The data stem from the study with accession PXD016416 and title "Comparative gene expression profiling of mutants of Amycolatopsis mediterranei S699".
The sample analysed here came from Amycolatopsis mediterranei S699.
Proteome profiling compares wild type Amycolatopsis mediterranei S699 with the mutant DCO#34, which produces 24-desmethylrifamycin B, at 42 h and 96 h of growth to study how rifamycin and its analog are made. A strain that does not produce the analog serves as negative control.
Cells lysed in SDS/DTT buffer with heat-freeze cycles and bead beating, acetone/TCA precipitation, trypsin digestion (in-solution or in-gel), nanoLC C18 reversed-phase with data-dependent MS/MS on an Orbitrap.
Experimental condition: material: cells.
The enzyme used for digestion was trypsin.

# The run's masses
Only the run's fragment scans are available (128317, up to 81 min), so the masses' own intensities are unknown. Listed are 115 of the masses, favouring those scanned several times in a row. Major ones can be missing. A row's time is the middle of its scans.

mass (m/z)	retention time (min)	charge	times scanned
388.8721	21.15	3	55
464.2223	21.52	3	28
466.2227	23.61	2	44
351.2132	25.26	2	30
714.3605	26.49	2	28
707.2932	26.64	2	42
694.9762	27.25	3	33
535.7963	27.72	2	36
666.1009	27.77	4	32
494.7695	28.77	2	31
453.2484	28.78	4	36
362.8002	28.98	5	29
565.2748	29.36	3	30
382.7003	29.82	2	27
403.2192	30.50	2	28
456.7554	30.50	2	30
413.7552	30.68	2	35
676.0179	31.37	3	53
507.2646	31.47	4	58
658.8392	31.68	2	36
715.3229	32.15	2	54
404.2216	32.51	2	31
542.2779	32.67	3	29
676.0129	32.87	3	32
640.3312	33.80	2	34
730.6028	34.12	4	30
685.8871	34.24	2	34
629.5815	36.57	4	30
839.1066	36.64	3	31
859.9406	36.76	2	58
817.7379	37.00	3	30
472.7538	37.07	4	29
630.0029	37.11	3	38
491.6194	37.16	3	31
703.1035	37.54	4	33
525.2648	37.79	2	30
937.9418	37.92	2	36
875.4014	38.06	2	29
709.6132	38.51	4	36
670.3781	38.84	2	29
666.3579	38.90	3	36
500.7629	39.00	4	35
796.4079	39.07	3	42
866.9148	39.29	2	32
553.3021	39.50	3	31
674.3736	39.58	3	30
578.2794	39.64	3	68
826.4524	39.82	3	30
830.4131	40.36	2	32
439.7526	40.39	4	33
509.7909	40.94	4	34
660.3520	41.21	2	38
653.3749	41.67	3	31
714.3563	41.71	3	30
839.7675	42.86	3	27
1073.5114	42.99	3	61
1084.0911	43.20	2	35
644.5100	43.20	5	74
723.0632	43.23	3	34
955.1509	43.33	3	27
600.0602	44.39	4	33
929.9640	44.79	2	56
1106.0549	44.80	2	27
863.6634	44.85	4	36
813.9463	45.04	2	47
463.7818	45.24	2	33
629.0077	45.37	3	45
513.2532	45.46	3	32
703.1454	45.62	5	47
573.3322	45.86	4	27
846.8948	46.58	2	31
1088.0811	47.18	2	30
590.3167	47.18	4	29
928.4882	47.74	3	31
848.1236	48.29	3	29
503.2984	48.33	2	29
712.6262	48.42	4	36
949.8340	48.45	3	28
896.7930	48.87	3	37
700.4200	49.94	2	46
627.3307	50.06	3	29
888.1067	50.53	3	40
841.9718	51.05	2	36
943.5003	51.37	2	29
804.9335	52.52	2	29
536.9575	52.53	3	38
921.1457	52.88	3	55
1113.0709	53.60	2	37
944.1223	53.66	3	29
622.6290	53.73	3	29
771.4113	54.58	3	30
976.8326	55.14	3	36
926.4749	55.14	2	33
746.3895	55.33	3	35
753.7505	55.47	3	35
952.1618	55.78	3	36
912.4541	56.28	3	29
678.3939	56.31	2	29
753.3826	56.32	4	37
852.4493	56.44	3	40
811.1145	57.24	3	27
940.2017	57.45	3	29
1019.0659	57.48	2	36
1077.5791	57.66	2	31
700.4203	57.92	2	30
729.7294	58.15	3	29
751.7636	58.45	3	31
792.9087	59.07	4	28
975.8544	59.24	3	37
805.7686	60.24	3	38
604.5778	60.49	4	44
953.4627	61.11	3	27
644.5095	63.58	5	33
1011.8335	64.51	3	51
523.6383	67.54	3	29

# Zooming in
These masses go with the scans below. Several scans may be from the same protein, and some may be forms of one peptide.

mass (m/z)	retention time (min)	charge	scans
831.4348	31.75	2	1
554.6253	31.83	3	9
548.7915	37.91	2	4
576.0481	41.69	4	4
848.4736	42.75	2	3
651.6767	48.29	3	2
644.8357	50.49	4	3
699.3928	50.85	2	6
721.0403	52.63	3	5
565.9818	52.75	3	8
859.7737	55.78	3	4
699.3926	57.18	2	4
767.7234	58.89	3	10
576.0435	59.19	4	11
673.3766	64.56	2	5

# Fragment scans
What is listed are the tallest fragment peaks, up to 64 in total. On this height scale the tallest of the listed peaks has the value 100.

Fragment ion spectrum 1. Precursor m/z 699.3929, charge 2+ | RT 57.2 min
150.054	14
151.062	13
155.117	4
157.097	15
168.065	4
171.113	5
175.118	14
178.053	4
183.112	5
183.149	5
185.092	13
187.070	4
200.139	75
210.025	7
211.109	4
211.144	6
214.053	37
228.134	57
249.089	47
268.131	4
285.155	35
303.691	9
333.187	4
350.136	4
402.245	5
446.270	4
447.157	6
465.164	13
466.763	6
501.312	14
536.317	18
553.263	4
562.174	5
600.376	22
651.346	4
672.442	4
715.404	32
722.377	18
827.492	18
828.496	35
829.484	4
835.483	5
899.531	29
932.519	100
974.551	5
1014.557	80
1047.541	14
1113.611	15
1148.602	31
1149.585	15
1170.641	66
Sequence: NLGVDALDVVNLR, probability 99%
Labelled peaks: 175.12 -> y1; 402.25 -> y3; 501.31 -> y4; 600.38 -> y5; 715.40 -> y6; 828.50 -> y7; 899.53 -> y8; 1014.56 -> y9; 1113.61 -> y10; 1170.64 -> y11; 228.13 -> b2; 285.16 -> b3; 211.11 -> b2-NH3; 268.13 -> b3-NH3; 553.26 -> b6-NH3; 200.14 -> a2; 157.10 -> internal GV; 171.11 -> internal LG; 187.07 -> internal DA
Apparently also in the isolation window: TM[Oxidation]TDPIADFLTR, 2+, precursor 698.84. Ions: 249.09 -> b2; 350.14 -> b3; 465.16 -> b4; 536.32 -> y4; 651.35 -> y5; 722.38 -> y6; 932.52 -> y8; 1047.54 -> y9

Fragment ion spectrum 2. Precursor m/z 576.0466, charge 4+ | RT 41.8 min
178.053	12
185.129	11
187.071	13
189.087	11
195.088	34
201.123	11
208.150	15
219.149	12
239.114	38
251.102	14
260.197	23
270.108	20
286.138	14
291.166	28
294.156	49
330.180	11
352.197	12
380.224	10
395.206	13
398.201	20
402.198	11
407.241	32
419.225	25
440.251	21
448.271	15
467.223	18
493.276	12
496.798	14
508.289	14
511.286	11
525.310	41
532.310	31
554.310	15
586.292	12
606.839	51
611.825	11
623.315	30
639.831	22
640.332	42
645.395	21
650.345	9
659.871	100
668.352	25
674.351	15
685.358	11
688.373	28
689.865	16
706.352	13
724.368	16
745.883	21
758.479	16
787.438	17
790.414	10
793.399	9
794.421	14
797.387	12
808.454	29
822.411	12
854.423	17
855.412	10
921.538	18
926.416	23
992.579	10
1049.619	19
Sequence: GVTHLDTSDYYGPHTVNALIK, probability 90%
Labelled peaks: 260.20 -> y2; 758.48 -> y7; 448.27 -> y8++; 992.58 -> y9; 496.80 -> y9++; 1049.62 -> y10; 525.31 -> y10++; 606.84 -> y11++; 688.37 -> y12++; 745.88 -> y13++; 395.21 -> b4; 508.29 -> b5; 623.32 -> b6; 724.37 -> b7; 926.42 -> b9; 706.35 -> b7-H2O; 352.20 -> internal THL; 467.22 -> internal THLD

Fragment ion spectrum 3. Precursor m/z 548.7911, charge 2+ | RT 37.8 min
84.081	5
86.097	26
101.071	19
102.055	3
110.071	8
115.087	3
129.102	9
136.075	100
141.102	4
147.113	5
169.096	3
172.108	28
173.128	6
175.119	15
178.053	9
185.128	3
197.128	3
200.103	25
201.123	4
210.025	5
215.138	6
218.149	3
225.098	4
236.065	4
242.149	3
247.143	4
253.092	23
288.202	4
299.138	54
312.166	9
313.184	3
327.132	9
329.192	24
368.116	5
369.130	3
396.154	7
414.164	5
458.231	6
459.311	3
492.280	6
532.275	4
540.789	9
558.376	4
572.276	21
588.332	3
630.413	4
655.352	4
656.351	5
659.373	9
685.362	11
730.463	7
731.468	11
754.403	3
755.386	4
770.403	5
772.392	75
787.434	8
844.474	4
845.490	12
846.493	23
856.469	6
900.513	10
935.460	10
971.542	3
Sequence: DHDTAVAVLR, probability 90%
Labelled peaks: 175.12 -> y1; 288.20 -> y2; 253.09 -> b2; 368.12 -> b3; 225.10 -> a2; 86.10 -> imm L/I; 110.07 -> imm H

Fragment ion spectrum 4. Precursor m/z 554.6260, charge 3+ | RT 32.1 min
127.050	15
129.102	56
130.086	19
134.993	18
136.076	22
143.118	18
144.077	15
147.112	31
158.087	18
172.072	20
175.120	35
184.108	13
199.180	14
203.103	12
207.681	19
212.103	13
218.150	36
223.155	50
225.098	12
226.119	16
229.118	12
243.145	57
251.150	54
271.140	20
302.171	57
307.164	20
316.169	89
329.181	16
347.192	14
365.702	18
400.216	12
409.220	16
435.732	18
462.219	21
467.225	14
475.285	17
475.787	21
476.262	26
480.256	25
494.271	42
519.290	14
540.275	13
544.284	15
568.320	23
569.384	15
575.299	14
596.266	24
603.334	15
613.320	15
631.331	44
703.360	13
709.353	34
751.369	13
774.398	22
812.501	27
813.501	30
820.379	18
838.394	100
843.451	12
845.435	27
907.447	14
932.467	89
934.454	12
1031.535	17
Sequence: HLGVSHVSAAQLDEAK, probability 99%
Labelled peaks: 147.11 -> y1; 218.15 -> y2; 347.19 -> y3; 462.22 -> y4; 575.30 -> y5; 703.36 -> y6; 774.40 -> y7; 845.44 -> y8; 932.47 -> y9; 1031.54 -> y10; 251.15 -> b2; 494.27 -> b5; 631.33 -> b6; 316.17 -> b6++; 365.70 -> b7++; 409.22 -> b8++; 480.26 -> b10++; 544.28 -> b11++; 129.10 -> y1-H2O; 130.09 -> y1-NH3; 329.18 -> y3-H2O; 476.26 -> b5-H2O; 613.32 -> b6-H2O; 307.16 -> b6-H2O++; 400.22 -> b8-H2O++; 435.73 -> b9-H2O++; 223.16 -> a2; 603.33 -> a6; 225.10 -> internal SH; 229.12 -> internal LD; 271.14 -> internal AAQ

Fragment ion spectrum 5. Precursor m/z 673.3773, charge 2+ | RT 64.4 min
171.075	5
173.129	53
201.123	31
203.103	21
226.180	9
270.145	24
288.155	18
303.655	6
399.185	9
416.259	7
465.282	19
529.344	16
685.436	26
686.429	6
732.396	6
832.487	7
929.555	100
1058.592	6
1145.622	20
Sequence: SLSEPFGVLAGLR, probability 99%
Labelled peaks: 416.26 -> y4; 529.34 -> y5; 685.44 -> y7; 832.49 -> y8; 929.56 -> y9; 465.28 -> y9++; 1058.59 -> y10; 1145.62 -> y11; 201.12 -> b2; 288.16 -> b3; 270.15 -> b3-H2O; 399.19 -> b4-H2O; 173.13 -> a2

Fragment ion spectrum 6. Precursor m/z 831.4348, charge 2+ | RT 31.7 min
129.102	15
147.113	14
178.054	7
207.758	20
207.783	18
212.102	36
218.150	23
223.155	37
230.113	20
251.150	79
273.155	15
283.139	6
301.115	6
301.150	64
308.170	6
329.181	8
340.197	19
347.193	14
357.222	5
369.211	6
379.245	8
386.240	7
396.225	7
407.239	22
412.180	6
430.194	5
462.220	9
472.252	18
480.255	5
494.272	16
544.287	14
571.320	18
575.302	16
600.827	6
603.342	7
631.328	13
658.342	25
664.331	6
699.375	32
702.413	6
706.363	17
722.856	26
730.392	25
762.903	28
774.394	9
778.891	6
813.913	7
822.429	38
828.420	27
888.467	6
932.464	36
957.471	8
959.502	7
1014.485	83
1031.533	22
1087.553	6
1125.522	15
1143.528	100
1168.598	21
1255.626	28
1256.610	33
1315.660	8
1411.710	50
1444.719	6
Same neutral mass as scan 4, at another charge and at about the same time. Recurring here: that scan's y1, y2, y3, y4, y5, y7, y9 and y10.
Sequence: HLGVSHVSAAQLDEAK, probability 99%
Labelled peaks: 147.11 -> y1; 218.15 -> y2; 347.19 -> y3; 462.22 -> y4; 575.30 -> y5; 774.39 -> y7; 932.46 -> y9; 1031.53 -> y10; 1168.60 -> y11; 1255.63 -> y12; 1411.71 -> y14; 706.36 -> y14++; 762.90 -> y15++; 251.15 -> b2; 308.17 -> b3; 407.24 -> b4; 494.27 -> b5; 631.33 -> b6; 730.39 -> b7; 888.47 -> b9; 959.50 -> b10; 480.26 -> b10++; 1087.55 -> b11; 544.29 -> b11++; 600.83 -> b12++; 1315.66 -> b13; 658.34 -> b13++; 1444.72 -> b14; 722.86 -> b14++; 129.10 -> y1-H2O; 329.18 -> y3-H2O; 828.42 -> y8-NH3; 223.16 -> a2; 379.25 -> a4; 822.43 -> precursor-H2O++; 212.10 -> internal SAA-H2O; 230.11 -> internal SAA

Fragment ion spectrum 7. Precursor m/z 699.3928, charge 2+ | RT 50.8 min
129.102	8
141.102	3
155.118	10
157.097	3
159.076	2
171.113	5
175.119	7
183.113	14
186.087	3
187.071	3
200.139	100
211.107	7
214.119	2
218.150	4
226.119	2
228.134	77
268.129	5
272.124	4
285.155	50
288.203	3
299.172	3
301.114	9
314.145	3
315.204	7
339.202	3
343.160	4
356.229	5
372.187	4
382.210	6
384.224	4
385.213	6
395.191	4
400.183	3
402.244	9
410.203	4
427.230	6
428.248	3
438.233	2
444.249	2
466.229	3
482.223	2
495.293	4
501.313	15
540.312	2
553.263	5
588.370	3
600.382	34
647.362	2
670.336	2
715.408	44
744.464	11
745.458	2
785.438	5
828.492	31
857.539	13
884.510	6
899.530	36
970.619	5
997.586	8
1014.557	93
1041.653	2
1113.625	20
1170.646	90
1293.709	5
The same precursor as scan 1, but 6 min earlier. The peaks in common include scan 1's y4, y5, y6, y7, y8, y9, y10 and y11.
Sequence: NLGVDALDVVNLR, probability 99%
Labelled peaks: 175.12 -> y1; 288.20 -> y2; 402.24 -> y3; 501.31 -> y4; 600.38 -> y5; 715.41 -> y6; 828.49 -> y7; 899.53 -> y8; 1014.56 -> y9; 1113.63 -> y10; 1170.65 -> y11; 228.13 -> b2; 285.16 -> b3; 384.22 -> b4; 211.11 -> b2-NH3; 268.13 -> b3-NH3; 482.22 -> b5-NH3; 553.26 -> b6-NH3; 200.14 -> a2; 356.23 -> a4; 129.10 -> internal GV-CO; 157.10 -> internal GV; 159.08 -> internal DA-CO; 187.07 -> internal DA; 214.12 -> internal VN; 272.12 -> internal GVD; 343.16 -> internal GVDA
Apparently also in the isolation window: LGANAILGVSLAVAK, 2+, precursor 698.93. Ions: 171.11 -> b2; 218.15 -> y2; 427.23 -> b5; 540.31 -> b6; 588.37 -> y6; 744.46 -> y8; 857.54 -> y9

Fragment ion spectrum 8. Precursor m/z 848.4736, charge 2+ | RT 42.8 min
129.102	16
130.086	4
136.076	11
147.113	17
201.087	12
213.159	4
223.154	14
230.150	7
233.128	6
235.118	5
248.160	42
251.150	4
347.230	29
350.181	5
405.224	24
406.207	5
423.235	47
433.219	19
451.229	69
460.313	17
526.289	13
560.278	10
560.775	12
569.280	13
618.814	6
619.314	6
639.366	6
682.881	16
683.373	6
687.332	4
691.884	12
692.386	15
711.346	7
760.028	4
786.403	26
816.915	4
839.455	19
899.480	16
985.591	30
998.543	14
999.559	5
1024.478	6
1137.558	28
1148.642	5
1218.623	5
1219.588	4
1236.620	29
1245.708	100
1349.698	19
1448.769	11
Sequence: EALHPYPESLVIVTK, probability 99%
Labelled peaks: 147.11 -> y1; 248.16 -> y2; 347.23 -> y3; 460.31 -> y4; 985.59 -> y9; 1148.64 -> y10; 1245.71 -> y11; 691.88 -> y12++; 201.09 -> b2; 451.23 -> b4; 711.35 -> b6; 1024.48 -> b9; 1137.56 -> b10; 569.28 -> b10++; 1236.62 -> b11; 618.81 -> b11++; 1349.70 -> b12; 1448.77 -> b13; 129.10 -> y1-H2O; 130.09 -> y1-NH3; 230.15 -> y2-H2O; 682.88 -> y12-H2O++; 683.37 -> y12-NH3++; 433.22 -> b4-H2O; 560.28 -> b10-H2O++; 1218.62 -> b11-H2O; 423.24 -> a4; 839.46 -> precursor-H2O++; 213.16 -> internal LV; 223.15 -> internal LH-CO; 235.12 -> internal HP; 251.15 -> internal LH; 526.29 -> internal PESLV; 639.37 -> internal PESLVI; 687.33 -> internal PYPESL; 136.08 -> imm Y; 560.78 -> b10-H2O++ 13C; 619.31 -> b11++ 13C; 692.39 -> y12++ 13C

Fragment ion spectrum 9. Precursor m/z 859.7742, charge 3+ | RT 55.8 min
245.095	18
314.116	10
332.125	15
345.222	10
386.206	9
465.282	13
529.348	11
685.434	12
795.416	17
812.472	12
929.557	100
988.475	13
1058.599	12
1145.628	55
Relative to scan 5, the neutral mass is about 1231.56 Da heavier. The peaks in common include that scan's y5, y7, y9, y9++, y10 and y11.
Sequence: LSNAAGDYPVPM[Oxidation]SLSEPFGVLAGLR, probability 90%
Labelled peaks: 345.22 -> y3; 529.35 -> y5; 685.43 -> y7; 929.56 -> y9; 465.28 -> y9++; 1058.60 -> y10; 1145.63 -> y11; 795.42 -> y15++; 386.21 -> b4; 988.48 -> b10; 245.10 -> internal PM[Oxidation]; 314.12 -> internal PM[Oxidation]S-H2O; 332.13 -> internal PM[Oxidation]S

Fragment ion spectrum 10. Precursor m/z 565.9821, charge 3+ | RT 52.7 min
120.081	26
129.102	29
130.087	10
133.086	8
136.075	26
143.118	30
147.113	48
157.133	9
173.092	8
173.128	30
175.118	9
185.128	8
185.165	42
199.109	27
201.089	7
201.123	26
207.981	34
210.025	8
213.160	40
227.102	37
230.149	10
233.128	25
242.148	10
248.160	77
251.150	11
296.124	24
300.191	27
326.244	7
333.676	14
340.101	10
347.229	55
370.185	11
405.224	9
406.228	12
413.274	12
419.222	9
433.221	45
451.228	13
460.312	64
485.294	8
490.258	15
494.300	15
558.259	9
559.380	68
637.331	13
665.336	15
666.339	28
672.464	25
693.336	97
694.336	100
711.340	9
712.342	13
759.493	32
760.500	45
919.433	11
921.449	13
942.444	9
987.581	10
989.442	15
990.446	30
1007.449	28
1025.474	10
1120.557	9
The same neutral mass as scan 8, in a different charge state, but 10 min later. Recurring here: scan 8's b2, b4, b6, y1, y2, y3 and y4.
Sequence: EALHPYPESLVIVTK, probability 99%
Labelled peaks: 147.11 -> y1; 248.16 -> y2; 347.23 -> y3; 460.31 -> y4; 559.38 -> y5; 672.46 -> y6; 759.49 -> y7; 201.09 -> b2; 451.23 -> b4; 711.34 -> b6; 129.10 -> y1-H2O; 130.09 -> y1-NH3; 230.15 -> y2-H2O; 433.22 -> b4-H2O; 693.34 -> b6-H2O; 919.43 -> b8-H2O; 173.09 -> a2; 300.19 -> internal SLV; 326.24 -> internal LVI; 413.27 -> internal SLVI; 136.08 -> imm Y

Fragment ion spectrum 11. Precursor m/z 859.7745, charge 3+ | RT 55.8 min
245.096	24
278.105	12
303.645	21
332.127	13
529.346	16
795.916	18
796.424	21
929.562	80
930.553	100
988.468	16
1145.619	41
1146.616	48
Same precursor as scan 9 and at about the same time. Shared peaks include scan 9's b10, y5, y9 and y11.
Sequence: LSNAAGDYPVPM[Oxidation]SLSEPFGVLAGLR, probability 60%
Labelled peaks: 529.35 -> y5; 929.56 -> y9; 1145.62 -> y11; 988.47 -> b10; 332.13 -> internal PM[Oxidation]S; 1146.62 -> y11 13C

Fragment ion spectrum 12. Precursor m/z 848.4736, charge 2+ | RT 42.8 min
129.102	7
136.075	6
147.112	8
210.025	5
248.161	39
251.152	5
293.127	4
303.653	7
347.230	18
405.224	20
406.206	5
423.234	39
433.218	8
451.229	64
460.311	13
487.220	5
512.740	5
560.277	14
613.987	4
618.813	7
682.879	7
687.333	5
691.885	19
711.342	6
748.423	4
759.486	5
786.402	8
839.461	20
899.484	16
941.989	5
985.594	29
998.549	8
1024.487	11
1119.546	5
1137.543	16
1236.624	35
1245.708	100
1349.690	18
The same precursor as scan 8 and at about the same time. The peaks in common include that scan's b12, y1, y2, y3, y4, y9, y11 and y12++.
Sequence: EALHPYPESLVIVTK, probability 99%
Labelled peaks: 147.11 -> y1; 248.16 -> y2; 347.23 -> y3; 460.31 -> y4; 759.49 -> y7; 985.59 -> y9; 1245.71 -> y11; 691.89 -> y12++; 748.42 -> y13++; 451.23 -> b4; 711.34 -> b6; 1024.49 -> b9; 512.74 -> b9++; 1137.54 -> b10; 1236.62 -> b11; 618.81 -> b11++; 1349.69 -> b12; 129.10 -> y1-H2O; 682.88 -> y12-H2O++; 433.22 -> b4-H2O; 1119.55 -> b10-H2O; 560.28 -> b10-H2O++; 423.23 -> a4; 839.46 -> precursor-H2O++; 251.15 -> internal LH; 487.22 -> internal PYPE; 687.33 -> internal PYPESL; 136.08 -> imm Y

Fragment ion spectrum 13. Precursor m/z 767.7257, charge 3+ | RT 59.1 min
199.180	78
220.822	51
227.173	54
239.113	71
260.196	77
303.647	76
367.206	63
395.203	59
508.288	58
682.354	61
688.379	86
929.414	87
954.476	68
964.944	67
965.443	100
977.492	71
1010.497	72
The same neutral mass as scan 2, at another charge, but 17 min later. Shared peaks include scan 2's b4, b5, y2 and y12++.
Sequence: GVTHLDTSDYYGPHTVNALIK, probability 90%
Labelled peaks: 260.20 -> y2; 688.38 -> y12++; 395.20 -> b4; 508.29 -> b5; 929.41 -> b17++; 964.94 -> b18++; 367.21 -> a4; 965.44 -> b18++ 13C

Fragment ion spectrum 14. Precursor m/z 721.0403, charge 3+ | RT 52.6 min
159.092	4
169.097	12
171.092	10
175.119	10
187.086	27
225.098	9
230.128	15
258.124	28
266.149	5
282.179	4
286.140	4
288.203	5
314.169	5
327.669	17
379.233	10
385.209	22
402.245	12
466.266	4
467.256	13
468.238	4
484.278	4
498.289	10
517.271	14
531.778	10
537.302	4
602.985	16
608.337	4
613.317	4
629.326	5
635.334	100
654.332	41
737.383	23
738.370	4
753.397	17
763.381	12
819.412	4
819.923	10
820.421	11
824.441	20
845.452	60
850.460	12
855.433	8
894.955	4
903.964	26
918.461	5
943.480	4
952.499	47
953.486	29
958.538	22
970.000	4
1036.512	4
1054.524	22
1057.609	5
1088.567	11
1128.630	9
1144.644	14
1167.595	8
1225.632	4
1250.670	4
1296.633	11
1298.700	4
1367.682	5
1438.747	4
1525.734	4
Sequence: AWPPALSAAELTEAVHDNLR, probability 99%
Labelled peaks: 175.12 -> y1; 288.20 -> y2; 402.25 -> y3; 517.27 -> y4; 654.33 -> y5; 327.67 -> y5++; 753.40 -> y6; 824.44 -> y7; 953.49 -> y8; 1054.52 -> y9; 1167.60 -> y10; 1296.63 -> y11; 1367.68 -> y12; 1438.75 -> y13; 1525.73 -> y14; 763.38 -> y14++; 819.92 -> y15++; 855.43 -> y16++; 903.96 -> y17++; 602.99 -> y17+++; 952.50 -> y18++; 635.33 -> y18+++; 258.12 -> b2; 468.24 -> y8-H2O++; 1036.51 -> y9-H2O; 894.96 -> y17-H2O++; 943.48 -> y18-H2O++; 230.13 -> a2; 169.10 -> internal PA; 266.15 -> internal PPA; 282.18 -> internal PAL; 379.23 -> internal PPAL; 466.27 -> internal PPALS; 537.30 -> internal PPALSA; 159.09 -> imm W; 820.42 -> y15++ 13C
Apparently also in the isolation window: VDVAVLPPFTDIR, 2+, precursor 721.41. Ions: 314.17 -> b3; 385.21 -> b4; 484.28 -> b5; 845.45 -> y7; 958.54 -> y8

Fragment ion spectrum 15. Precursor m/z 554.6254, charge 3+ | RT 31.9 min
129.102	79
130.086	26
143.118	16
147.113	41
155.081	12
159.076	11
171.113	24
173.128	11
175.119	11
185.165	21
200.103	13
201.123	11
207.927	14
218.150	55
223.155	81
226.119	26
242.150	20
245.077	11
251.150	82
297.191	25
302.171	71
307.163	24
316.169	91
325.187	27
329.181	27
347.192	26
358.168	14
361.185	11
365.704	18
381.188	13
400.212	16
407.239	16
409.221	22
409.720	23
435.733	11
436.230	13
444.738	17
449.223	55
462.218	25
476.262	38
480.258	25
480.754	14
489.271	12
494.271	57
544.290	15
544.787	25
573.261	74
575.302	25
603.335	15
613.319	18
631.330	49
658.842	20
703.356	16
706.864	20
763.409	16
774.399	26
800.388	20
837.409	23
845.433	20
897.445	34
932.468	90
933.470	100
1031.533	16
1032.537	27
The same neutral mass as scan 6, in a different charge state and at about the same time. The peaks in common include that scan's y1, y2, y3, y4, y5, y7, y9 and y10.
Sequence: HLGVSHVSAAQLDEAK, probability 99%
Labelled peaks: 147.11 -> y1; 218.15 -> y2; 347.19 -> y3; 462.22 -> y4; 575.30 -> y5; 703.36 -> y6; 774.40 -> y7; 845.43 -> y8; 932.47 -> y9; 1031.53 -> y10; 251.15 -> b2; 407.24 -> b4; 494.27 -> b5; 631.33 -> b6; 316.17 -> b6++; 365.70 -> b7++; 409.22 -> b8++; 444.74 -> b9++; 480.26 -> b10++; 544.29 -> b11++; 129.10 -> y1-H2O; 130.09 -> y1-NH3; 201.12 -> y2-NH3; 329.18 -> y3-H2O; 476.26 -> b5-H2O; 613.32 -> b6-H2O; 307.16 -> b6-H2O++; 400.21 -> b8-H2O++; 435.73 -> b9-H2O++; 223.16 -> a2; 603.34 -> a6; 143.12 -> internal LG-CO; 159.08 -> internal SA; 171.11 -> internal LG; 200.10 -> internal AQ; 242.15 -> internal QL; 245.08 -> internal DE; 381.19 -> internal GVSH; 409.72 -> b8++ 13C; 933.47 -> y9 13C
Apparently also in the isolation window: VLPGAVPDGER, 2+, precursor 555.30. Ions: 175.12 -> y1; 361.19 -> y3; 573.26 -> y5; 800.39 -> y8; 897.45 -> y9

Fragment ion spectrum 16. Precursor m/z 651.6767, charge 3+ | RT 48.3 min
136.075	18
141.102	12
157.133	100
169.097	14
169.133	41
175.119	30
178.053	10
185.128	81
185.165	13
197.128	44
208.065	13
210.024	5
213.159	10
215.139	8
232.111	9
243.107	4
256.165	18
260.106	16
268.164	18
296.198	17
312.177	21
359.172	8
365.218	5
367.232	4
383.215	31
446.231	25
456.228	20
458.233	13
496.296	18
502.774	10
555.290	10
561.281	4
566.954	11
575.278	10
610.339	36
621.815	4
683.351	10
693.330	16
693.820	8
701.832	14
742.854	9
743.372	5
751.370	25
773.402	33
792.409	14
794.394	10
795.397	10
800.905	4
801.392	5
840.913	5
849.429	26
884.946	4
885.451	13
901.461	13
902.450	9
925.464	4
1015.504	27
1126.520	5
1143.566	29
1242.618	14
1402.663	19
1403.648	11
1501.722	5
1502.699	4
Sequence: AIAPVVC[Carbamidomethyl]VQNQYNLAHR, probability 99%
Labelled peaks: 175.12 -> y1; 312.18 -> y2; 383.22 -> y3; 496.30 -> y4; 610.34 -> y5; 773.40 -> y6; 901.46 -> y7; 1015.50 -> y8; 1143.57 -> y9; 1242.62 -> y10; 621.82 -> y10++; 1402.66 -> y11; 701.83 -> y11++; 1501.72 -> y12; 751.37 -> y12++; 800.91 -> y13++; 849.43 -> y14++; 884.95 -> y15++; 185.13 -> b2; 256.17 -> b3; 1126.52 -> y9-NH3; 693.33 -> y11-NH3++; 742.85 -> y12-NH3++; 840.91 -> y14-NH3++; 157.13 -> a2; 141.10 -> internal AP-CO; 169.10 -> internal AP; 169.13 -> internal PV-CO; 197.13 -> internal PV; 232.11 -> internal VC[Carbamidomethyl]-CO; 243.11 -> internal QN; 260.11 -> internal VC[Carbamidomethyl]; 268.16 -> internal APV; 296.20 -> internal PVV; 359.17 -> internal VVC[Carbamidomethyl]; 367.23 -> internal APVV; 456.23 -> internal PVVC[Carbamidomethyl]; 683.35 -> internal PVVC[Carbamidomethyl]VQ; 136.08 -> imm Y

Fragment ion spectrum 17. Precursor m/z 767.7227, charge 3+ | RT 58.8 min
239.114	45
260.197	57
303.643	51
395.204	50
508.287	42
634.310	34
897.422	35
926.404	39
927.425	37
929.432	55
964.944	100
The same precursor as scan 13 and at about the same time. Recurring here: that scan's b4, b5, b17++, b18++ and y2.
Sequence: GVTHLDTSDYYGPHTVNALIK, probability 90%
Labelled peaks: 260.20 -> y2; 897.42 -> y16++; 395.20 -> b4; 508.29 -> b5; 926.40 -> b9; 929.43 -> b17++; 964.94 -> b18++; 239.11 -> internal TH

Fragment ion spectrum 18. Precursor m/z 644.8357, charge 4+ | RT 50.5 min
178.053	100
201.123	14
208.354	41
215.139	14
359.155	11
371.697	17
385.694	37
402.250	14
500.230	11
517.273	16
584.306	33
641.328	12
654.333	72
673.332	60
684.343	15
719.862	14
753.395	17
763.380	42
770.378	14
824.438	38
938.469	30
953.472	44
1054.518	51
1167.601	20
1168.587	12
Compared with scan 14, the neutral mass is about 415.21 Da heavier. The peaks in common include that scan's y4, y5, y6, y7, y8, y9, y10 and y14++. Moved by the same mass: scan 14's b2 to 673.33 (b6 here).
Sequence: TADKAWPPALSAAELTEAVHDNLR, probability 99%
Labelled peaks: 402.25 -> y3; 517.27 -> y4; 654.33 -> y5; 753.40 -> y6; 824.44 -> y7; 953.47 -> y8; 1054.52 -> y9; 1167.60 -> y10; 584.31 -> y10++; 684.34 -> y12++; 719.86 -> y13++; 763.38 -> y14++; 673.33 -> b6; 770.38 -> b7; 385.69 -> b7++; 938.47 -> b9; 201.12 -> internal LS; 215.14 -> internal LT; 359.16 -> internal SAAE

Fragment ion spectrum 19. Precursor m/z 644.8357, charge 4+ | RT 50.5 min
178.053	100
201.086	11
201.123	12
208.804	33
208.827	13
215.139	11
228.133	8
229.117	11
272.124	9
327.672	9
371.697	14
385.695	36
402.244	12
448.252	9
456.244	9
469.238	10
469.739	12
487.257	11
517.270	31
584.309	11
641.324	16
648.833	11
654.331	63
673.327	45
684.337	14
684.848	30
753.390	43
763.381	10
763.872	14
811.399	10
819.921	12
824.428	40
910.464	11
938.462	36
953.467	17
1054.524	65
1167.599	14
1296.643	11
The same precursor as scan 18 and at about the same time. Recurring here: scan 18's y6, y7, y8, y9, y10, y10++, y12++ and y14++.
Sequence: TADKAWPPALSAAELTEAVHDNLR, probability 99%
Labelled peaks: 402.24 -> y3; 517.27 -> y4; 654.33 -> y5; 327.67 -> y5++; 753.39 -> y6; 824.43 -> y7; 953.47 -> y8; 1054.52 -> y9; 1167.60 -> y10; 584.31 -> y10++; 1296.64 -> y11; 648.83 -> y11++; 684.34 -> y12++; 763.38 -> y14++; 819.92 -> y15++; 487.26 -> b5; 673.33 -> b6; 385.70 -> b7++; 938.46 -> b9; 469.74 -> b9++; 811.40 -> y15-NH3++; 469.24 -> b5-H2O; 201.09 -> internal AE; 201.12 -> internal LS; 215.14 -> internal LT; 228.13 -> internal NL; 272.12 -> internal AAE

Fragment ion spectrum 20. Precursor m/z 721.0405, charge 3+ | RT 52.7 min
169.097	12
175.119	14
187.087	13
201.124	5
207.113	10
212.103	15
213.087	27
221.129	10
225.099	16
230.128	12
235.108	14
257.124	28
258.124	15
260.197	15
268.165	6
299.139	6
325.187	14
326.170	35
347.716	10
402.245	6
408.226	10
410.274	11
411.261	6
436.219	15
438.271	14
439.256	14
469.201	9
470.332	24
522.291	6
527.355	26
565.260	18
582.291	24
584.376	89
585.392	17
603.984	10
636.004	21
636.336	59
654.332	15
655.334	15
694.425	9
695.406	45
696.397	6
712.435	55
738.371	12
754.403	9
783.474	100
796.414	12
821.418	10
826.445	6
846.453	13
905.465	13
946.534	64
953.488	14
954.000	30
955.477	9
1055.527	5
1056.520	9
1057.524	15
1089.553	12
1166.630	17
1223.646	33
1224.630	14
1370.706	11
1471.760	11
Same precursor as scan 14 and at about the same time. The peaks in common include scan 14's b2, y1, y3, y5 and y8.
Sequence: AWPPALSAAELTEAVHDNLR, probability 90%
Labelled peaks: 175.12 -> y1; 402.25 -> y3; 654.33 -> y5; 953.49 -> y8; 258.12 -> b2; 230.13 -> a2

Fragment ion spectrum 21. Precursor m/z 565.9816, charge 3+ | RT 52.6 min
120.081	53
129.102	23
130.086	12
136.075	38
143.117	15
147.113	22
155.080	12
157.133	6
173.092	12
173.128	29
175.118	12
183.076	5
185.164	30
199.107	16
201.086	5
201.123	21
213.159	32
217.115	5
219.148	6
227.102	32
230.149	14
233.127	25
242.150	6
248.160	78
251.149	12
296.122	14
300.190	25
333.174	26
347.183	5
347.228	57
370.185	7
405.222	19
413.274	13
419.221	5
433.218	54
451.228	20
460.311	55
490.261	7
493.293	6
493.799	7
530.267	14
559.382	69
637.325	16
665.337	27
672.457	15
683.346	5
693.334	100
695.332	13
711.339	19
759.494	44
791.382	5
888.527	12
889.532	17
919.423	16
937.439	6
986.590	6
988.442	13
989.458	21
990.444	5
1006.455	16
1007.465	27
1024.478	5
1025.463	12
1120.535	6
The same precursor as scan 10 and at about the same time. The peaks in common include scan 10's b6, y1, y2, y3, y4, y5, y6 and y7.
Sequence: EALHPYPESLVIVTK, probability 99%
Labelled peaks: 147.11 -> y1; 248.16 -> y2; 347.23 -> y3; 460.31 -> y4; 559.38 -> y5; 672.46 -> y6; 759.49 -> y7; 888.53 -> y8; 493.29 -> y9++; 201.09 -> b2; 451.23 -> b4; 711.34 -> b6; 937.44 -> b8; 1024.48 -> b9; 129.10 -> y1-H2O; 130.09 -> y1-NH3; 230.15 -> y2-H2O; 183.08 -> b2-H2O; 433.22 -> b4-H2O; 217.12 -> b4-H2O++; 530.27 -> b5-H2O; 693.33 -> b6-H2O; 919.42 -> b8-H2O; 1006.46 -> b9-H2O; 173.09 -> a2; 683.35 -> a6; 173.13 -> internal SL-CO; 185.16 -> internal LV-CO; 199.11 -> internal PE-CO; 201.12 -> internal SL; 213.16 -> internal LV; 227.10 -> internal PE; 251.15 -> internal LH; 300.19 -> internal SLV; 413.27 -> internal SLVI; 136.08 -> imm Y; 493.80 -> y9++ 13C

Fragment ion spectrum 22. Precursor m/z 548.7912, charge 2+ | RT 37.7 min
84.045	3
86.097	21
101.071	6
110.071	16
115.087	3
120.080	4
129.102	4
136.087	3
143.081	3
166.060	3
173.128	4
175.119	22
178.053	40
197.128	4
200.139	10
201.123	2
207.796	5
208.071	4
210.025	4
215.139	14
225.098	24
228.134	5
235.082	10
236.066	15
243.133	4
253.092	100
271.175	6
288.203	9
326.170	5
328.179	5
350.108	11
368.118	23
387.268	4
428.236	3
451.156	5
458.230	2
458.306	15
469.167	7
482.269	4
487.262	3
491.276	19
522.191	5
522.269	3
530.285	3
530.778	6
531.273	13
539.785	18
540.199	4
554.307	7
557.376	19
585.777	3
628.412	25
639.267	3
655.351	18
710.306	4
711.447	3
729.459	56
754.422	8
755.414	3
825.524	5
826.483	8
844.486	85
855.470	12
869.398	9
The same precursor as scan 3 and at about the same time. The peaks in common include that scan's b2, b3, y1 and y2.
Sequence: DHDTAVAVLR, probability 99%
Labelled peaks: 175.12 -> y1; 288.20 -> y2; 387.27 -> y3; 458.31 -> y4; 557.38 -> y5; 628.41 -> y6; 729.46 -> y7; 844.49 -> y8; 491.28 -> y9++; 253.09 -> b2; 368.12 -> b3; 469.17 -> b4; 540.20 -> b5; 639.27 -> b6; 710.31 -> b7; 271.18 -> y2-NH3; 711.45 -> y7-H2O; 826.48 -> y8-H2O; 482.27 -> y9-H2O++; 235.08 -> b2-H2O; 350.11 -> b3-H2O; 451.16 -> b4-H2O; 522.19 -> b5-H2O; 225.10 -> a2; 539.79 -> precursor-H2O++; 86.10 -> imm L/I; 110.07 -> imm H
Apparently also in the isolation window: ELTVTHEIR, 2+, precursor 549.30. Ions: 243.13 -> b2; 554.31 -> y4; 655.35 -> y5; 754.42 -> y6; 855.47 -> y7

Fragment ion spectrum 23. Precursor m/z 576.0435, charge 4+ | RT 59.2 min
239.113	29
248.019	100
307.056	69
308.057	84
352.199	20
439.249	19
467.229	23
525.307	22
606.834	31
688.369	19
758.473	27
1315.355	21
Same precursor as scan 2, but 17 min later. Shared peaks include scan 2's y7, y10++, y11++ and y12++.
Sequence: GVTHLDTSDYYGPHTVNALIK, probability 60%
Labelled peaks: 758.47 -> y7; 525.31 -> y10++; 606.83 -> y11++; 688.37 -> y12++; 352.20 -> internal THL

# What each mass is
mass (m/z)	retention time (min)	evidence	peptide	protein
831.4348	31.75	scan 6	HLGVSHVSAAQLDEAK	Oxidoreductase (A0A9R0P5V8)
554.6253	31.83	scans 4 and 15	HLGVSHVSAAQLDEAK	Oxidoreductase (A0A9R0P5V8)
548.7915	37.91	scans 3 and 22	DHDTAVAVLR	Oxidoreductase (A0A9R0P5V8)
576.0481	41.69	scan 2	GVTHLDTSDYYGPHTVNALIK	Oxidoreductase (A0A9R0P5V8)
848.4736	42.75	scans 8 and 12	EALHPYPESLVIVTK	Oxidoreductase (A0A9R0P5V8)
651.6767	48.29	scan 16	AIAPVVC[Carbamidomethyl]VQNQYNLAHR	Oxidoreductase (A0A9R0P5V8)
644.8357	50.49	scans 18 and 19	TADKAWPPALSAAELTEAVHDNLR	Oxidoreductase (A0A9R0P5V8)
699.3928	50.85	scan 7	NLGVDALDVVNLR	Oxidoreductase (A0A9R0P5V8)
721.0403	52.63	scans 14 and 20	AWPPALSAAELTEAVHDNLR	Oxidoreductase (A0A9R0P5V8)
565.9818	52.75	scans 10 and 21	EALHPYPESLVIVTK	Oxidoreductase (A0A9R0P5V8)
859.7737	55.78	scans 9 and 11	LSNAAGDYPVPM[Oxidation]SLSEPFGVLAGLR	Oxidoreductase (A0A9R0P5V8)
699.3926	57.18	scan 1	NLGVDALDVVNLR	Oxidoreductase (A0A9R0P5V8)
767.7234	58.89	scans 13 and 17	GVTHLDTSDYYGPHTVNALIK	Oxidoreductase (A0A9R0P5V8)
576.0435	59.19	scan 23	GVTHLDTSDYYGPHTVNALIK (uncertain)	Oxidoreductase (A0A9R0P5V8), if the peptide is right
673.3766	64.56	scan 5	SLSEPFGVLAGLR	Oxidoreductase (A0A9R0P5V8)

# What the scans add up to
- Scans 1, 2, 3, 4, 5, 6, 7, 8, 9, 10, 12, 13, 14, 15, 16, 17, 18, 19, 20, 21 and 22: 10 peptides of Oxidoreductase (RAM_41750, A0A9R0P5V8). These scans cover residues 37-46, 52-87, 93-154 and 161-193 of its 289 residues. Scans 11 and 23 may belong here too.